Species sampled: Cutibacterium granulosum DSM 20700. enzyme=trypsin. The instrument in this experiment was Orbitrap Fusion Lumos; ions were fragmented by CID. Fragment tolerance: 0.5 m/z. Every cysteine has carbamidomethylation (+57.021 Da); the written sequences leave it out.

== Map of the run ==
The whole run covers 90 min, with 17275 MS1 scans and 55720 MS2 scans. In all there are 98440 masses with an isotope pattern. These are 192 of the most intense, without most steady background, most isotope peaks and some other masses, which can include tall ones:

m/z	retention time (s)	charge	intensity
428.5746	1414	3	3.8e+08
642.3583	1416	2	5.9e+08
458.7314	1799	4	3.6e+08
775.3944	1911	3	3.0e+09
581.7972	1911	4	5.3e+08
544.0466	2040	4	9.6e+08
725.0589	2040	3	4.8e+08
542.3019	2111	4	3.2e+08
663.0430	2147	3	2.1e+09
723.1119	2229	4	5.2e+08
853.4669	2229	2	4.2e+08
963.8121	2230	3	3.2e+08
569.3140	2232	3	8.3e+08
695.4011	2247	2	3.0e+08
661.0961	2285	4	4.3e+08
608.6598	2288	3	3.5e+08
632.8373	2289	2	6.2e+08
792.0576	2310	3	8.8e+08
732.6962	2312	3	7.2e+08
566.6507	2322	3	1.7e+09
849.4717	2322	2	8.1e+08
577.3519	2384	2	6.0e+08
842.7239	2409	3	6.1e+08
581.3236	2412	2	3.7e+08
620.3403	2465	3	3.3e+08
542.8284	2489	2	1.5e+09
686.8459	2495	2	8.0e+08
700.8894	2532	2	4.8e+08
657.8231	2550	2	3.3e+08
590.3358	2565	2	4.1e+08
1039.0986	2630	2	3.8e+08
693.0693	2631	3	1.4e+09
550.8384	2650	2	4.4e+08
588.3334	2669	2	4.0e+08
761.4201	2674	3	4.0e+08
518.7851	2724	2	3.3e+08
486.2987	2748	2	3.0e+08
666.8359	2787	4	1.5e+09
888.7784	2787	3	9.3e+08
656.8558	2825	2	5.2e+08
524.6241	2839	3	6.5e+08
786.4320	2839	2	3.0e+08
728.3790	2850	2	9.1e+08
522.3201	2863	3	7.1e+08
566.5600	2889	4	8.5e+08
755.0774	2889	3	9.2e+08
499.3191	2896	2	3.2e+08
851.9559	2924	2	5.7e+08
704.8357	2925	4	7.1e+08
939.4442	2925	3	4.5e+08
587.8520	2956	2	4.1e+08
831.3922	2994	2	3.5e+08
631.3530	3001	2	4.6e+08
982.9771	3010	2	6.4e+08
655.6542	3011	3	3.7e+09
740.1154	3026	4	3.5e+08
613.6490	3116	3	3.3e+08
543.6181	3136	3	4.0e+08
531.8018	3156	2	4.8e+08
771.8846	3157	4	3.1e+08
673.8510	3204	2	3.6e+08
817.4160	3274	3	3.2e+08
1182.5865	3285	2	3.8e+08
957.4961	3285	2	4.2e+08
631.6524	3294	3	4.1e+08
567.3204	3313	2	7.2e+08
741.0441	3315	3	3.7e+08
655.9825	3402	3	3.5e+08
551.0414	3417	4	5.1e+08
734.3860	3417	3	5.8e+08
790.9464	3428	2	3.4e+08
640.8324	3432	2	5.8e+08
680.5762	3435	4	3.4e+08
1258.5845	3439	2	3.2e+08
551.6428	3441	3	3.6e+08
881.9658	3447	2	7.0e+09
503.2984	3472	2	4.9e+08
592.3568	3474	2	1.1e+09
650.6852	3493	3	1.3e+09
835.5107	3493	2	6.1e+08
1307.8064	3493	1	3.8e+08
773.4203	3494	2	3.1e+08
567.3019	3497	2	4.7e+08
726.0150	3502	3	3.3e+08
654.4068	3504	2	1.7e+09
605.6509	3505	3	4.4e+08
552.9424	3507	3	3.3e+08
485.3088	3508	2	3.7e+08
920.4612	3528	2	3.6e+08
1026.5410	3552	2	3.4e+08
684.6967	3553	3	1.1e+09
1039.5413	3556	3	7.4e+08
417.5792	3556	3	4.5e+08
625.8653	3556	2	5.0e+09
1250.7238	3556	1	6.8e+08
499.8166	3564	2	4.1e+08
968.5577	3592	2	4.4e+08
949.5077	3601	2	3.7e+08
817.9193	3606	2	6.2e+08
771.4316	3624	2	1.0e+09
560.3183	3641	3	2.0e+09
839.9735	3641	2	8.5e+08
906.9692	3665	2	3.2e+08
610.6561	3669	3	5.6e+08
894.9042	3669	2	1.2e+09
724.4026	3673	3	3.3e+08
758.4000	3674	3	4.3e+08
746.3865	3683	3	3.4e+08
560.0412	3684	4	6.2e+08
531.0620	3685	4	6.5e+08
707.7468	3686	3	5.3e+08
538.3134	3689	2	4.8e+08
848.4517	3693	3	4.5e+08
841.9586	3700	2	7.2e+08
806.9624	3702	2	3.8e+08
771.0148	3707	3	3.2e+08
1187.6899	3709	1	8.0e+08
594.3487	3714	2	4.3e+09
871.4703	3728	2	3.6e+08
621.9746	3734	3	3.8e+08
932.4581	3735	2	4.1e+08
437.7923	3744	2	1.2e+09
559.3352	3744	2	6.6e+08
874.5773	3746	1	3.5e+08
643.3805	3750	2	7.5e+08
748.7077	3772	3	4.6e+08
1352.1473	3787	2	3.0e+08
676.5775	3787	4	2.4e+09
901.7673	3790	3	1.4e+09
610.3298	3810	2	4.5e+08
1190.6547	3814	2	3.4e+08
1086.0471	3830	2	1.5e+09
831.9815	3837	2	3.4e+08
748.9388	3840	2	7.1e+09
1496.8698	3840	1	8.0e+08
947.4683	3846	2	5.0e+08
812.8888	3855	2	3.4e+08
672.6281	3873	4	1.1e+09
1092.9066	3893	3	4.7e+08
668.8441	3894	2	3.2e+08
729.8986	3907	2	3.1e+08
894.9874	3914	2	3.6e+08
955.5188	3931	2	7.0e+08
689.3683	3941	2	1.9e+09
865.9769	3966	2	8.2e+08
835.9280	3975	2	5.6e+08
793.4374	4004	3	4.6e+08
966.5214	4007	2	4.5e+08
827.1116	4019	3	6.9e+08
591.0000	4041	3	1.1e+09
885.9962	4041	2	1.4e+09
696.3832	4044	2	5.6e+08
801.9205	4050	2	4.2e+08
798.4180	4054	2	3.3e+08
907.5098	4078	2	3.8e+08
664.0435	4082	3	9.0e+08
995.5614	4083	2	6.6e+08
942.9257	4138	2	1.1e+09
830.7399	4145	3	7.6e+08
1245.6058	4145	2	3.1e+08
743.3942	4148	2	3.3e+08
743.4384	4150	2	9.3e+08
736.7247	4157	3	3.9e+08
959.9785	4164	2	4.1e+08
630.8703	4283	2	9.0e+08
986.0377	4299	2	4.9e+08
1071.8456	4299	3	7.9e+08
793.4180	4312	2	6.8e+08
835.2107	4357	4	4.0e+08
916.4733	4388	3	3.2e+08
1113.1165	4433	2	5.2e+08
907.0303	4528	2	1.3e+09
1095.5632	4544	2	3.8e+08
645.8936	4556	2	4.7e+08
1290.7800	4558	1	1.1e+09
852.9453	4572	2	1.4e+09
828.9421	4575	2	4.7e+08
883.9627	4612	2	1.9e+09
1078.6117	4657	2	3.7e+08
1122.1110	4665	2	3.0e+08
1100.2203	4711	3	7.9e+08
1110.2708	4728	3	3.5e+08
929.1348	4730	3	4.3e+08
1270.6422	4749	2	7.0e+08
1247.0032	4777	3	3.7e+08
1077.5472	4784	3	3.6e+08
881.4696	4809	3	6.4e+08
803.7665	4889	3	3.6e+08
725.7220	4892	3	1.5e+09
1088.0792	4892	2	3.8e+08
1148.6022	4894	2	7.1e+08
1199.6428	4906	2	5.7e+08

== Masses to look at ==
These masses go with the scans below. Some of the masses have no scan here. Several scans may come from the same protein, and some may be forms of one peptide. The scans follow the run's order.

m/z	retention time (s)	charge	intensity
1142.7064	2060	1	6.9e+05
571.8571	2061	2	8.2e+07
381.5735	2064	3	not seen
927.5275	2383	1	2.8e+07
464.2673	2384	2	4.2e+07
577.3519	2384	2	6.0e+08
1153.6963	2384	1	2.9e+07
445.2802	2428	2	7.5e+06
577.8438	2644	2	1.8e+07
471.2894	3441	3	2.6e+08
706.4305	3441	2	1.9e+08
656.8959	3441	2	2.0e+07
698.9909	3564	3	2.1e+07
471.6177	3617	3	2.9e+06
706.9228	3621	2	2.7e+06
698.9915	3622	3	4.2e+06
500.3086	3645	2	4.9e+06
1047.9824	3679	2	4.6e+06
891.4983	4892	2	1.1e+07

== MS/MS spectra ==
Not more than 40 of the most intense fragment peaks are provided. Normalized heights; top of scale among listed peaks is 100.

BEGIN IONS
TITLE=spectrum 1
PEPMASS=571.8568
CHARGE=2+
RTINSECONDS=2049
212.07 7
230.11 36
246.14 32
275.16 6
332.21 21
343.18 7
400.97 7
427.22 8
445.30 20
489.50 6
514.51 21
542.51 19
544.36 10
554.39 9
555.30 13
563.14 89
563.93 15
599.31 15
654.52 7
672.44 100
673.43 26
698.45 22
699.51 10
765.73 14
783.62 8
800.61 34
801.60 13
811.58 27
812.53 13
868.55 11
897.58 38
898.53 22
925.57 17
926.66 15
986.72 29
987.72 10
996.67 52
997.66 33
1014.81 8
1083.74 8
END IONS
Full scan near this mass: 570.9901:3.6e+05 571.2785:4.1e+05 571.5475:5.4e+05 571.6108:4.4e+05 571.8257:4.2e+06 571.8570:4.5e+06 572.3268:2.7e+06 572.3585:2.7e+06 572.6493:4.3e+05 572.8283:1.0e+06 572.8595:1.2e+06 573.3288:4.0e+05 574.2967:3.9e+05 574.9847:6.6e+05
Proposed peptides:
1. RPFVVVLGGAK (prob. 99%)
Source protein: Phosphoglycerate kinase (pgk, A0A9X5LUR8)
Peaks accounted for: y3 = 275.16; y4 = 332.21; y5-H2O = 427.22; y5 = 445.30; y6 = 544.36; precursor-H2O²⁺ = 563.14; b5 = 599.31; b6 = 698.45; b6 13C = 699.51; b7 = 811.58; b7 13C = 812.53; b8 = 868.55; b9 = 925.57; y10 = 986.72; y10 13C = 987.72; b10 = 996.67; b10 13C = 997.66

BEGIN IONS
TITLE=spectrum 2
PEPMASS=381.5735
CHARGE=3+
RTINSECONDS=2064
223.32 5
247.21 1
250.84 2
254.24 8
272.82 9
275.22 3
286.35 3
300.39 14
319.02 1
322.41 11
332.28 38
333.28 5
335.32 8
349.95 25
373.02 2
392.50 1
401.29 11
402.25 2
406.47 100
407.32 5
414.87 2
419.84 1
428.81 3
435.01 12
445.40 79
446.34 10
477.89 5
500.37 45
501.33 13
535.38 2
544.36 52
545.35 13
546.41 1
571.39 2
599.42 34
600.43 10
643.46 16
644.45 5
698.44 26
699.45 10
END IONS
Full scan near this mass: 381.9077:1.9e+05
Same neutral mass as scan 1, in a different charge state and at about the same time. The peaks in common include that scan's b5, b6, y3, y4 and y6.
Proposed peptides:
1. RPFVVVLGGAK (prob. 99%)
Source protein: Phosphoglycerate kinase (pgk, A0A9X5LUR8)
Peaks accounted for: y5²⁺ = 223.32; b2 = 254.24; y6²⁺ = 272.82; y3 = 275.22; b5²⁺ = 300.39; y7²⁺ = 322.41; y4 = 332.28; b6²⁺ = 349.95; b3 = 401.29; b3 13C = 402.25; b7²⁺ = 406.47; b8²⁺ = 435.01; y9²⁺ or y5 = 445.40; b4 = 500.37; b4 13C = 501.33; y6 = 544.36; y6 13C = 545.35; b5 = 599.42; b5 13C = 600.43; y7 = 643.46; y7 13C = 644.45; b6 = 698.44; b6 13C = 699.45

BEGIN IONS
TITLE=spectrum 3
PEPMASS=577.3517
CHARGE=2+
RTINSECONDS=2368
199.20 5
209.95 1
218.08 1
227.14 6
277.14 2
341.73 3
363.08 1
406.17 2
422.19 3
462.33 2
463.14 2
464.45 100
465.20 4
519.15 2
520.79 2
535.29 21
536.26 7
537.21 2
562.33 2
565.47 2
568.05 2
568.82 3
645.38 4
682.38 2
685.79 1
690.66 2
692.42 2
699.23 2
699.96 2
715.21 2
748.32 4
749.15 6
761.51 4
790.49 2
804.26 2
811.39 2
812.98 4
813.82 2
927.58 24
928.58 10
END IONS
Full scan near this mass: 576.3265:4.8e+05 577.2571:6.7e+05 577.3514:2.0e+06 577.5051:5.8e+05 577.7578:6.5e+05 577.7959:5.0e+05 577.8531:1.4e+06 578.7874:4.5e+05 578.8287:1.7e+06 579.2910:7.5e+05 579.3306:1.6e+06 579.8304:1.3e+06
Proposed peptides:
1. LLPNAAGSLVAK (prob. 90%)
Source protein: Phosphoglycerate kinase (pgk, A0A9X5LUR8)
Peaks accounted for: a2 = 199.20; b2 = 227.14; y10²⁺ = 464.45; y7 = 645.38; y10 = 927.58; y10 13C = 928.58

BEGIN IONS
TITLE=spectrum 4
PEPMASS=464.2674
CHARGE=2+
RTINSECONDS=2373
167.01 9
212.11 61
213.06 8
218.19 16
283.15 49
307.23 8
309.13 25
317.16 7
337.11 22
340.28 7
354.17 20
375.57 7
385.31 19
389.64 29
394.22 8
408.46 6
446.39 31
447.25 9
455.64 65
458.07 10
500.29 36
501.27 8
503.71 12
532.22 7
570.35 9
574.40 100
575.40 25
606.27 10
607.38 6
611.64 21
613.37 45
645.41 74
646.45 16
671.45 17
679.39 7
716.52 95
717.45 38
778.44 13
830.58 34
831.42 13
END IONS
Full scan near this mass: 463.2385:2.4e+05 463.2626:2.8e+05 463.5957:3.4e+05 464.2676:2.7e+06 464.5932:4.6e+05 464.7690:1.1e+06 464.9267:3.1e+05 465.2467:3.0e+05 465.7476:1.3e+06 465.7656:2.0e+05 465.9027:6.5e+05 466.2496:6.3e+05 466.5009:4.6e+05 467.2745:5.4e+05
Proposed peptides:
1. PNAAGSLVAK (prob. 99%)
Source protein: Phosphoglycerate kinase (pgk, A0A9X5LUR8)
Peaks accounted for: b2 = 212.11; y2 = 218.19; b3 = 283.15; y3 = 317.16; b4-NH3 = 337.11; b4 = 354.17; b5-NH3 = 394.22; precursor-H2O²⁺ = 455.64; y6 = 574.40; y6 13C = 575.40; y7 = 645.41; y7 13C = 646.45; y8 = 716.52; y8 13C = 717.45; y9 = 830.58; y9 13C = 831.42

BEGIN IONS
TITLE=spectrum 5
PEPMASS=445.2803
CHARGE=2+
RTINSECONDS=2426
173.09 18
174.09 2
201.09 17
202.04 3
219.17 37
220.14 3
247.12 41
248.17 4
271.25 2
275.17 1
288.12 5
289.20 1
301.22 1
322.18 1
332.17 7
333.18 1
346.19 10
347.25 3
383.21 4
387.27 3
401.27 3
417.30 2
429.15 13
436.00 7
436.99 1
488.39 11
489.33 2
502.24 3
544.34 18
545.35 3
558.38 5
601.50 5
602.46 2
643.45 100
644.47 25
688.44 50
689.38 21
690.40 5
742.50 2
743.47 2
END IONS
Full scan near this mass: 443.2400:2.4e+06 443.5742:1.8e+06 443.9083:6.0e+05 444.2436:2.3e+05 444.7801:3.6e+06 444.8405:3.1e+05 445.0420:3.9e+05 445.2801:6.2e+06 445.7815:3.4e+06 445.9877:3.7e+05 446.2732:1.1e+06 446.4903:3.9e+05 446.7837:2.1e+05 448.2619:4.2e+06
Relative to scan 2, the neutral mass is about 253.15 Da lighter. The peaks in common include that scan's y3, y4, y6 and y7. Moved by the same mass: that scan's b4 to 247.12 (b2 here), b5 to 346.19 (b3 here).
Proposed peptides:
1. FVVVLGGAK (prob. 99%)
Source protein: Phosphoglycerate kinase (pgk, A0A9X5LUR8)
Peaks accounted for: y2-NH3 = 201.09; a2 = 219.17; b2 = 247.12; y3 = 275.17; y4 = 332.17; b3 = 346.19; y6 = 544.34; y6 13C = 545.35; b5 = 558.38; y7 = 643.45; y7 13C = 644.47

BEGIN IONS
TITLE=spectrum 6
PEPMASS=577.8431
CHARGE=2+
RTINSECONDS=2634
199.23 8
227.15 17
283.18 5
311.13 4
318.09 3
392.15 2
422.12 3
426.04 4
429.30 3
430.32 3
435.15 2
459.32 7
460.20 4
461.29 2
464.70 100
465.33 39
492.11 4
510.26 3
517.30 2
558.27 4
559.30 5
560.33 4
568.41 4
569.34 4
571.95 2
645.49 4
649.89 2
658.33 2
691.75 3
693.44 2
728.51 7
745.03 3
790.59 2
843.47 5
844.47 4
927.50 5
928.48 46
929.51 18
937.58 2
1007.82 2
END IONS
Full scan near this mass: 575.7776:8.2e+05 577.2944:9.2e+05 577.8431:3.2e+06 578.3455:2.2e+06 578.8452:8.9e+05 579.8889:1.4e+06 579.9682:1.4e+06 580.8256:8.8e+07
Compared with scan 3, the neutral mass is about 0.98 Da heavier. Shared peaks include that scan's b2, y7 and y10²⁺.
Proposed peptides:
1. LLPN[+0.9840]AAGSLVAK (prob. 70%)
Source protein: Phosphoglycerate kinase (pgk, A0A9X5LUR8), if the peptide is right
Peaks accounted for: a2 = 199.23; b2 = 227.15; b4-NH3 = 422.12; y10²⁺ = 464.70; b5 = 510.26; y5 = 517.30; y7 = 645.49; y10 = 928.48; y10 13C = 929.51; b10 = 937.58

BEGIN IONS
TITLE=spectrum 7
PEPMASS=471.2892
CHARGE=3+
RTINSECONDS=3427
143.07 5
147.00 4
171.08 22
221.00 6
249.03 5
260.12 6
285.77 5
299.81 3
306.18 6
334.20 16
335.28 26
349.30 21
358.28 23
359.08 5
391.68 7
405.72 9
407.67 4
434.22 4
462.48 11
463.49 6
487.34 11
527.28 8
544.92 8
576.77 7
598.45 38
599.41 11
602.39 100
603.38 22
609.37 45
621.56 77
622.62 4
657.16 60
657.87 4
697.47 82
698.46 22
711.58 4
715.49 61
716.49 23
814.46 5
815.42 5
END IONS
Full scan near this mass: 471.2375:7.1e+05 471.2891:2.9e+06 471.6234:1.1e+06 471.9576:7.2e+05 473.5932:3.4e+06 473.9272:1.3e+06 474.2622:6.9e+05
Proposed peptides:
1. VADKLAVIDNLLK (prob. 99%)
Source protein: Phosphoglycerate kinase (pgk, A0A9X5LUR8)
Peaks accounted for: a2 = 143.07; y1 = 147.00; b2 = 171.08; y2 = 260.12; b6²⁺ = 299.81; b7²⁺ or y6-H2O²⁺ = 349.30; y6²⁺ = 358.28; b8²⁺ = 405.72; y7²⁺ = 407.67; y4 = 487.34; b5 = 527.28; b11²⁺ = 576.77; b6 = 598.45; b6 13C = 599.41; y5 = 602.39; y5 13C = 603.38; y11²⁺ = 621.56; y12²⁺ = 657.16; b7 = 697.47; b7 13C = 698.46; y6 = 715.49; y6 13C = 716.49; y7 = 814.46

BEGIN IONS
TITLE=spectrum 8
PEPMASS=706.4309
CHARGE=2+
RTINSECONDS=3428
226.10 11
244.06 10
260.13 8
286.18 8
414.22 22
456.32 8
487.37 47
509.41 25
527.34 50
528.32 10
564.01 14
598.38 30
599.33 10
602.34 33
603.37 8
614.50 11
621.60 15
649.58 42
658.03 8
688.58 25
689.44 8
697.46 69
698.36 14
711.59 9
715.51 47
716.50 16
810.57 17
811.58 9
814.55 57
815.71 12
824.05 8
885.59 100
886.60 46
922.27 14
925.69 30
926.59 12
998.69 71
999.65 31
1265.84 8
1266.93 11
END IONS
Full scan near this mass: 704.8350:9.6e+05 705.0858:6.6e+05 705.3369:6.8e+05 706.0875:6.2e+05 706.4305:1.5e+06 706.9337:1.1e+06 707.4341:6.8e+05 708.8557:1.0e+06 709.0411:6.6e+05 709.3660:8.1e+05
The same neutral mass as scan 7, in a different charge state and at about the same time. Shared peaks include that scan's b5, b6, y2, y4, y5, y6, y7 and y11²⁺.
Proposed peptides:
1. VADKLAVIDNLLK (prob. 99%)
Source protein: Phosphoglycerate kinase (pgk, A0A9X5LUR8)
Peaks accounted for: y2 = 260.13; b3 = 286.18; b4 = 414.22; y4 = 487.37; b5-H2O = 509.41; b5 = 527.34; b5 13C = 528.32; y10²⁺ = 564.01; b6 = 598.38; b6 13C = 599.33; y5 = 602.34; y5 13C = 603.37; y11²⁺ = 621.60; y6 = 715.51; y6 13C = 716.50; b8 = 810.57; b8 13C = 811.58; y7 = 814.55; y7 13C = 815.71; y8 = 885.59; y8 13C = 886.60; b9 = 925.69; b9 13C = 926.59; y9 = 998.69; y9 13C = 999.65; b12 = 1265.84

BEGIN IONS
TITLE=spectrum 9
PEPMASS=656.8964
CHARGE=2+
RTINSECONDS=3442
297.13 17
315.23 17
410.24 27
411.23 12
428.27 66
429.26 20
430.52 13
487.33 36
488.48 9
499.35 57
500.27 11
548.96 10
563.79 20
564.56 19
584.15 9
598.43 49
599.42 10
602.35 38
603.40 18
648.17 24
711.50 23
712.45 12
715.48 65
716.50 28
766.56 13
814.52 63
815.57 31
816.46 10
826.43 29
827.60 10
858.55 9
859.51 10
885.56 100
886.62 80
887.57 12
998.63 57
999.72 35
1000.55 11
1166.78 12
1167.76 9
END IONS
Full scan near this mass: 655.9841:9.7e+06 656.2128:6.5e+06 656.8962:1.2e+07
Relative to scan 7, the neutral mass is about 99.07 Da lighter. The two peak together, so the shorter may have broken off the longer in the ion source. The peaks in common include scan 7's y4, y5, y6 and y7. Shifted by that mass: scan 7's b5 to 428.27 (b4 here), b6 to 499.35 (b5 here), b7 to 598.43 (b6 here).
Proposed peptides:
1. ADKLAVIDNLLK (prob. 99%)
Source protein: Phosphoglycerate kinase (pgk, A0A9X5LUR8)
Peaks accounted for: b3-H2O = 297.13; b3 = 315.23; b4-H2O = 410.24; b4 = 428.27; b4 13C = 429.26; y4 = 487.33; y4 13C = 488.48; b5 = 499.35; b5 13C = 500.27; y10²⁺ = 563.79; b6 = 598.43; b6 13C = 599.42; y5 = 602.35; y5 13C = 603.40; precursor-H2O²⁺ = 648.17; b7 = 711.50; b7 13C = 712.45; y6 = 715.48; y6 13C = 716.50; y7 = 814.52; y7 13C = 815.57; b8 = 826.43; b8 13C = 827.60; y8 = 885.56; y9 = 998.63; y9 13C = 999.72; b11 = 1166.78; b11 13C = 1167.76

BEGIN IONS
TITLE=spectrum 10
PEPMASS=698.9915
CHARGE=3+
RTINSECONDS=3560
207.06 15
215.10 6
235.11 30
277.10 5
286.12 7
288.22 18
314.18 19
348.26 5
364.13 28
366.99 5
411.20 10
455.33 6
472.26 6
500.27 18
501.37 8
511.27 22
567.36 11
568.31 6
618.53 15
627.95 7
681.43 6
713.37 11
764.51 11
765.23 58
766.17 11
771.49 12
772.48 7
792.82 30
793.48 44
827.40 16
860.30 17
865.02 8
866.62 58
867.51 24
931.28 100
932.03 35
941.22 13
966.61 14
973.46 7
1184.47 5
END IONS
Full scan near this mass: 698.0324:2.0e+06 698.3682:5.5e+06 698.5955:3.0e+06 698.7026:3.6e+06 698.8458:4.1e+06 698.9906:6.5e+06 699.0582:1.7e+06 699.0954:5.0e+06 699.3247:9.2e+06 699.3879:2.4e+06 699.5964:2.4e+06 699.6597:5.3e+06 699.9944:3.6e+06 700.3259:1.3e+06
Proposed peptides:
1. YAEFGEYYVSN[+0.9840]GFGVVHR (prob. 90%)
Source protein: Phosphoglycerate kinase (pgk, A0A9X5LUR8)
Peaks accounted for: a2 = 207.06; b2 = 235.11; b3 = 364.13; y3 = 411.20; b4 = 511.27; y5 = 567.36; y11²⁺ = 618.53; y13²⁺ = 764.51; b13²⁺ = 765.23; y7 = 771.49; y7 13C = 772.48; y14²⁺ = 792.82; b7 = 860.30; y15²⁺ = 866.62; y16²⁺ = 931.28; y17²⁺ = 966.61; y9 = 973.46

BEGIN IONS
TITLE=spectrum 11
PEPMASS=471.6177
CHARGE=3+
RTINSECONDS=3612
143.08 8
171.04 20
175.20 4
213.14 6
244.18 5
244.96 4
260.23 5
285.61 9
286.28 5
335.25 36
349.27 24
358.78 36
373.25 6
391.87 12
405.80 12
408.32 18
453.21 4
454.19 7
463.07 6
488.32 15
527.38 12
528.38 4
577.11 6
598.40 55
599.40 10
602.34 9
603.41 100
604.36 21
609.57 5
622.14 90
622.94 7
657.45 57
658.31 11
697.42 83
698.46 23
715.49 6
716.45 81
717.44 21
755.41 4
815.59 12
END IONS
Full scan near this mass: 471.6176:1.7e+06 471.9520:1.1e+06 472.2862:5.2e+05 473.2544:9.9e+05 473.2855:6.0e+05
Compared with scan 8, this peptide measures about 0.98 Da heavier. Recurring here: that scan's b3, b5, b6 and y2.
Proposed peptides:
1. VADKLAVIDN[+0.9840]LLK (prob. 98%)
Source protein: Phosphoglycerate kinase (pgk, A0A9X5LUR8)
Peaks accounted for: a2 = 143.08; b2 = 171.04; y2 = 260.23; b3 = 286.28; b7²⁺ = 349.27; y6²⁺ = 358.78; y3 = 373.25; b8²⁺ = 405.80; y7²⁺ = 408.32; y4 = 488.32; b5 = 527.38; b5 13C = 528.38; b6 = 598.40; b6 13C = 599.40; y5 = 603.41; y5 13C = 604.36; y11²⁺ = 622.14; y12²⁺ = 657.45; b7 = 697.42; b7 13C = 698.46; y6 = 716.45; y6 13C = 717.44; y7 = 815.59

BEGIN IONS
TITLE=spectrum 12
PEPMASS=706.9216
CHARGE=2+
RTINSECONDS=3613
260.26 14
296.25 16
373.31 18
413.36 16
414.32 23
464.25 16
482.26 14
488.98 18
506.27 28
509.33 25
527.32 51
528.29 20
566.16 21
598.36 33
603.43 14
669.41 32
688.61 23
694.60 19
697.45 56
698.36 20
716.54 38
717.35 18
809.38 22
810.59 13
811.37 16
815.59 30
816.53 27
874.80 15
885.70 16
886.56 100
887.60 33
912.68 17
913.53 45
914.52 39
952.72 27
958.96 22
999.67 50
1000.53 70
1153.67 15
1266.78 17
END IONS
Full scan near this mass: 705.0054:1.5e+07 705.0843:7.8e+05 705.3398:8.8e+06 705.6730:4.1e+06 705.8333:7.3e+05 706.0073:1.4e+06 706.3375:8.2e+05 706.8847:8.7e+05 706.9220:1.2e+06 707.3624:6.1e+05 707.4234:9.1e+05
Same neutral mass as scan 11, at another charge and at about the same time. Shared peaks include that scan's b5, b6, b7, y2, y3, y5, y6 and y7.
Proposed peptides:
1. VADKLAVIDN[+0.9840]LLK (prob. 95%)
Source protein: Phosphoglycerate kinase (pgk, A0A9X5LUR8)
Peaks accounted for: y2 = 260.26; y3 = 373.31; b4 = 414.32; b5-H2O = 509.33; b5 = 527.32; b5 13C = 528.29; b6 = 598.36; y5 = 603.43; b7 = 697.45; b7 13C = 698.36; y6 = 716.54; y6 13C = 717.35; y7 = 815.59; y8 = 886.56; y8 13C = 887.60; y9 = 999.67; b11 = 1153.67; b12 = 1266.78

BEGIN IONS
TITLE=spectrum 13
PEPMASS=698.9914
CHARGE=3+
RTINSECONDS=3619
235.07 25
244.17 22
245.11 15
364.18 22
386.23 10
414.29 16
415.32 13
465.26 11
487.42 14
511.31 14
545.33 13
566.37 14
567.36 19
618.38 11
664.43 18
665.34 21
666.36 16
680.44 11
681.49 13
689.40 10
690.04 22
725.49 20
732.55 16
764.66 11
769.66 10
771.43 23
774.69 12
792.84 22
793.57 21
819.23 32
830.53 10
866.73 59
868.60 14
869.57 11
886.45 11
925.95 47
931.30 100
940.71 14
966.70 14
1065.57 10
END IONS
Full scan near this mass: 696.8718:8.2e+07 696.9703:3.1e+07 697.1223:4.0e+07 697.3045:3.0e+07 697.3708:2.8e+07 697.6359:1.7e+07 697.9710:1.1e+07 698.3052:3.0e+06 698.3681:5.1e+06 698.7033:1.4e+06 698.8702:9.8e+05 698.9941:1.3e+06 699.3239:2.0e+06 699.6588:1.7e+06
The same precursor as scan 10. Shared peaks include scan 10's b4, y5, y7, y11²⁺, y14²⁺, y15²⁺, y16²⁺ and y17²⁺.
Proposed peptides:
1. YAEFGEYYVSN[+0.9840]GFGVVHR (prob. 99%)
Source protein: Phosphoglycerate kinase (pgk, A0A9X5LUR8)
Peaks accounted for: b2 = 235.07; b3 = 364.18; y7²⁺ = 386.23; y9²⁺ = 487.42; b4 = 511.31; y5 = 567.36; y11²⁺ = 618.38; y13²⁺ or b13²⁺ = 764.66; y7 = 771.43; y14²⁺ = 792.84; b14²⁺ = 793.57; y15²⁺ = 866.73; y8 = 886.45; y16²⁺ = 931.30; y17²⁺ = 966.70

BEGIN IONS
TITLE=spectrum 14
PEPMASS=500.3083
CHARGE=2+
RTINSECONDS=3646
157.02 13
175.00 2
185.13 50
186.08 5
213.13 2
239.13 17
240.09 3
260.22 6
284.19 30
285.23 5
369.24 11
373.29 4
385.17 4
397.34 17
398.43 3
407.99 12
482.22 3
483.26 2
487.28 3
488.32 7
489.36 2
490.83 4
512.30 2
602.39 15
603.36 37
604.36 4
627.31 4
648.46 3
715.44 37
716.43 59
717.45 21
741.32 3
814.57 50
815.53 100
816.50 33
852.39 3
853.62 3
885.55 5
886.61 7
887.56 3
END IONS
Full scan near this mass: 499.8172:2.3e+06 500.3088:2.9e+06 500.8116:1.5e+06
Relative to scan 12, this peptide measures about 413.23 Da lighter. Shared peaks include that scan's y2, y3, y5, y6, y7 and y8. Shifted by that mass: scan 12's b6 to 185.13 (b2 here), b7 to 284.19 (b3 here), b12 to 853.62 (b8 here).
Proposed peptides:
1. LAVIDN[+0.9840]LLK (prob. 99%)
Source protein: Phosphoglycerate kinase (pgk, A0A9X5LUR8)
Peaks accounted for: a2 = 157.02; b2 = 185.13; y2 = 260.22; b3 = 284.19; a4 = 369.24; y3 = 373.29; b4 = 397.34; b4 13C = 398.43; y4 = 488.32; y4 13C = 489.36; b5 = 512.30; y5 = 603.36; y5 13C = 604.36; b6 = 627.31; y6 = 716.43; y6 13C = 717.45; y7 = 815.53; y7 13C = 816.50; b8 = 853.62; y8 = 886.61; y8 13C = 887.56

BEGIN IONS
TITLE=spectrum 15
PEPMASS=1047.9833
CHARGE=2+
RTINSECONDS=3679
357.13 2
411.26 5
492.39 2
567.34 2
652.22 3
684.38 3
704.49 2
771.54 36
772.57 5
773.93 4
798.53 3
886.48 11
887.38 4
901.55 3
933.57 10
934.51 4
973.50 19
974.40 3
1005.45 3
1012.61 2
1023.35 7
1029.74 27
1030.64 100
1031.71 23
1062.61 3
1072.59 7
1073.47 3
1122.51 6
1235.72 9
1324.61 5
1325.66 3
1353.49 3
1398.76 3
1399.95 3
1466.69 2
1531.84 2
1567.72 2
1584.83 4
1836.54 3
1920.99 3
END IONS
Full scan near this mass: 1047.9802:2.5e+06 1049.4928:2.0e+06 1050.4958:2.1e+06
Same neutral mass as scan 13, in a different charge state. Shared peaks include scan 13's y5, y7 and y8.
Proposed peptides:
1. YAEFGEYYVSN[+0.9840]GFGVVHR (prob. 98%)
Source protein: Phosphoglycerate kinase (pgk, A0A9X5LUR8)
Peaks accounted for: y3 = 411.26; y4-H2O = 492.39; y5 = 567.34; y7 = 771.54; y7 13C = 772.57; y8 = 886.48; y8 13C = 887.38; y9 = 973.50; y9 13C = 974.40; b8-H2O = 1005.45; b8 = 1023.35; y10 = 1072.59; y10 13C = 1073.47; b9 = 1122.51; y11 = 1235.72; b11 = 1324.61; b11 13C = 1325.66; y12 = 1398.76; y14 = 1584.83; b17 = 1920.99

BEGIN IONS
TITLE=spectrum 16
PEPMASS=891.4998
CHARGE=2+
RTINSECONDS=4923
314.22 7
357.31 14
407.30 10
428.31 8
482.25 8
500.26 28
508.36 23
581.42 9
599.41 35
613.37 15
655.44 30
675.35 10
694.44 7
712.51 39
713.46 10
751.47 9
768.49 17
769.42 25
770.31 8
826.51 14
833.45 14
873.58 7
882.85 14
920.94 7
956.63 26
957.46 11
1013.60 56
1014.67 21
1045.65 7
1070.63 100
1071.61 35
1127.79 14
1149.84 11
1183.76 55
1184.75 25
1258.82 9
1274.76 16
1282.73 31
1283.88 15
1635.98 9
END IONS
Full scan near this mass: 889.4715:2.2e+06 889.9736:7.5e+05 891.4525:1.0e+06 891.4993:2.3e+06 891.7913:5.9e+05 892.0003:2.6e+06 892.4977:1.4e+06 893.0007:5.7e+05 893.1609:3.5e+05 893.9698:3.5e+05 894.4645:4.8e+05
Proposed peptides:
1. VADTLVIGGGMLFTFLK (prob. 99%)
Source protein: Phosphoglycerate kinase (pgk, A0A9X5LUR8)
Peaks accounted for: y3 = 407.30; b5-H2O = 482.25; b5 = 500.26; y4 = 508.36; b6-H2O = 581.42; b6 = 599.41; y5 = 655.44; b7-H2O = 694.44; b7 = 712.51; b7 13C = 713.46; b8-H2O or y6-NH3 = 751.47; y6 = 768.49; b8 = 769.42; b8 13C = 770.31; b9 = 826.51; precursor-H2O²⁺ = 882.85; y8 = 956.63; y8 13C = 957.46; y9 = 1013.60; y10 = 1070.63; y10 13C = 1071.61; b12 = 1127.79; y11 = 1183.76; y11 13C = 1184.75; b13 = 1274.76; y12 = 1282.73; y12 13C = 1283.88; b16 = 1635.98

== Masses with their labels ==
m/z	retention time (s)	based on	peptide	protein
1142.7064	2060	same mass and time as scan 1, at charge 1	RPFVVVLGGAK	pgk
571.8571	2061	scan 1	RPFVVVLGGAK	pgk
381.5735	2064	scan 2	RPFVVVLGGAK	pgk
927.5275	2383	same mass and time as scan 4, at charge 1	PNAAGSLVAK	pgk
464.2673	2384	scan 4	PNAAGSLVAK	pgk
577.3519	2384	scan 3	LLPNAAGSLVAK	pgk
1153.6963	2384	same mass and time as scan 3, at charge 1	LLPNAAGSLVAK	pgk
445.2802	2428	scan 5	FVVVLGGAK	pgk
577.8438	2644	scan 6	LLPN[+0.9840]AAGSLVAK (uncertain)	pgk, if the peptide is right
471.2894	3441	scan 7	VADKLAVIDNLLK	pgk
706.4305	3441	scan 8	VADKLAVIDNLLK	pgk
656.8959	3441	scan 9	ADKLAVIDNLLK	pgk
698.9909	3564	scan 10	YAEFGEYYVSN[+0.9840]GFGVVHR	pgk
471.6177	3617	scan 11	VADKLAVIDN[+0.9840]LLK	pgk
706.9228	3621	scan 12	VADKLAVIDN[+0.9840]LLK	pgk
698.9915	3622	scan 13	YAEFGEYYVSN[+0.9840]GFGVVHR	pgk
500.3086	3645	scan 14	LAVIDN[+0.9840]LLK	pgk
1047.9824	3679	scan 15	YAEFGEYYVSN[+0.9840]GFGVVHR	pgk
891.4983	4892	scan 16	VADTLVIGGGMLFTFLK	pgk

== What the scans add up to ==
- Scans 1, 2, 3, 4, 5, 7, 8, 9, 10, 11, 12, 13, 14, 15 and 16: 9 peptides of Phosphoglycerate kinase (pgk, A0A9X5LUR8). These scans cover residues 137-154, 165-176 and 190-230 of its 402 residues. Scan 6 may belong here too.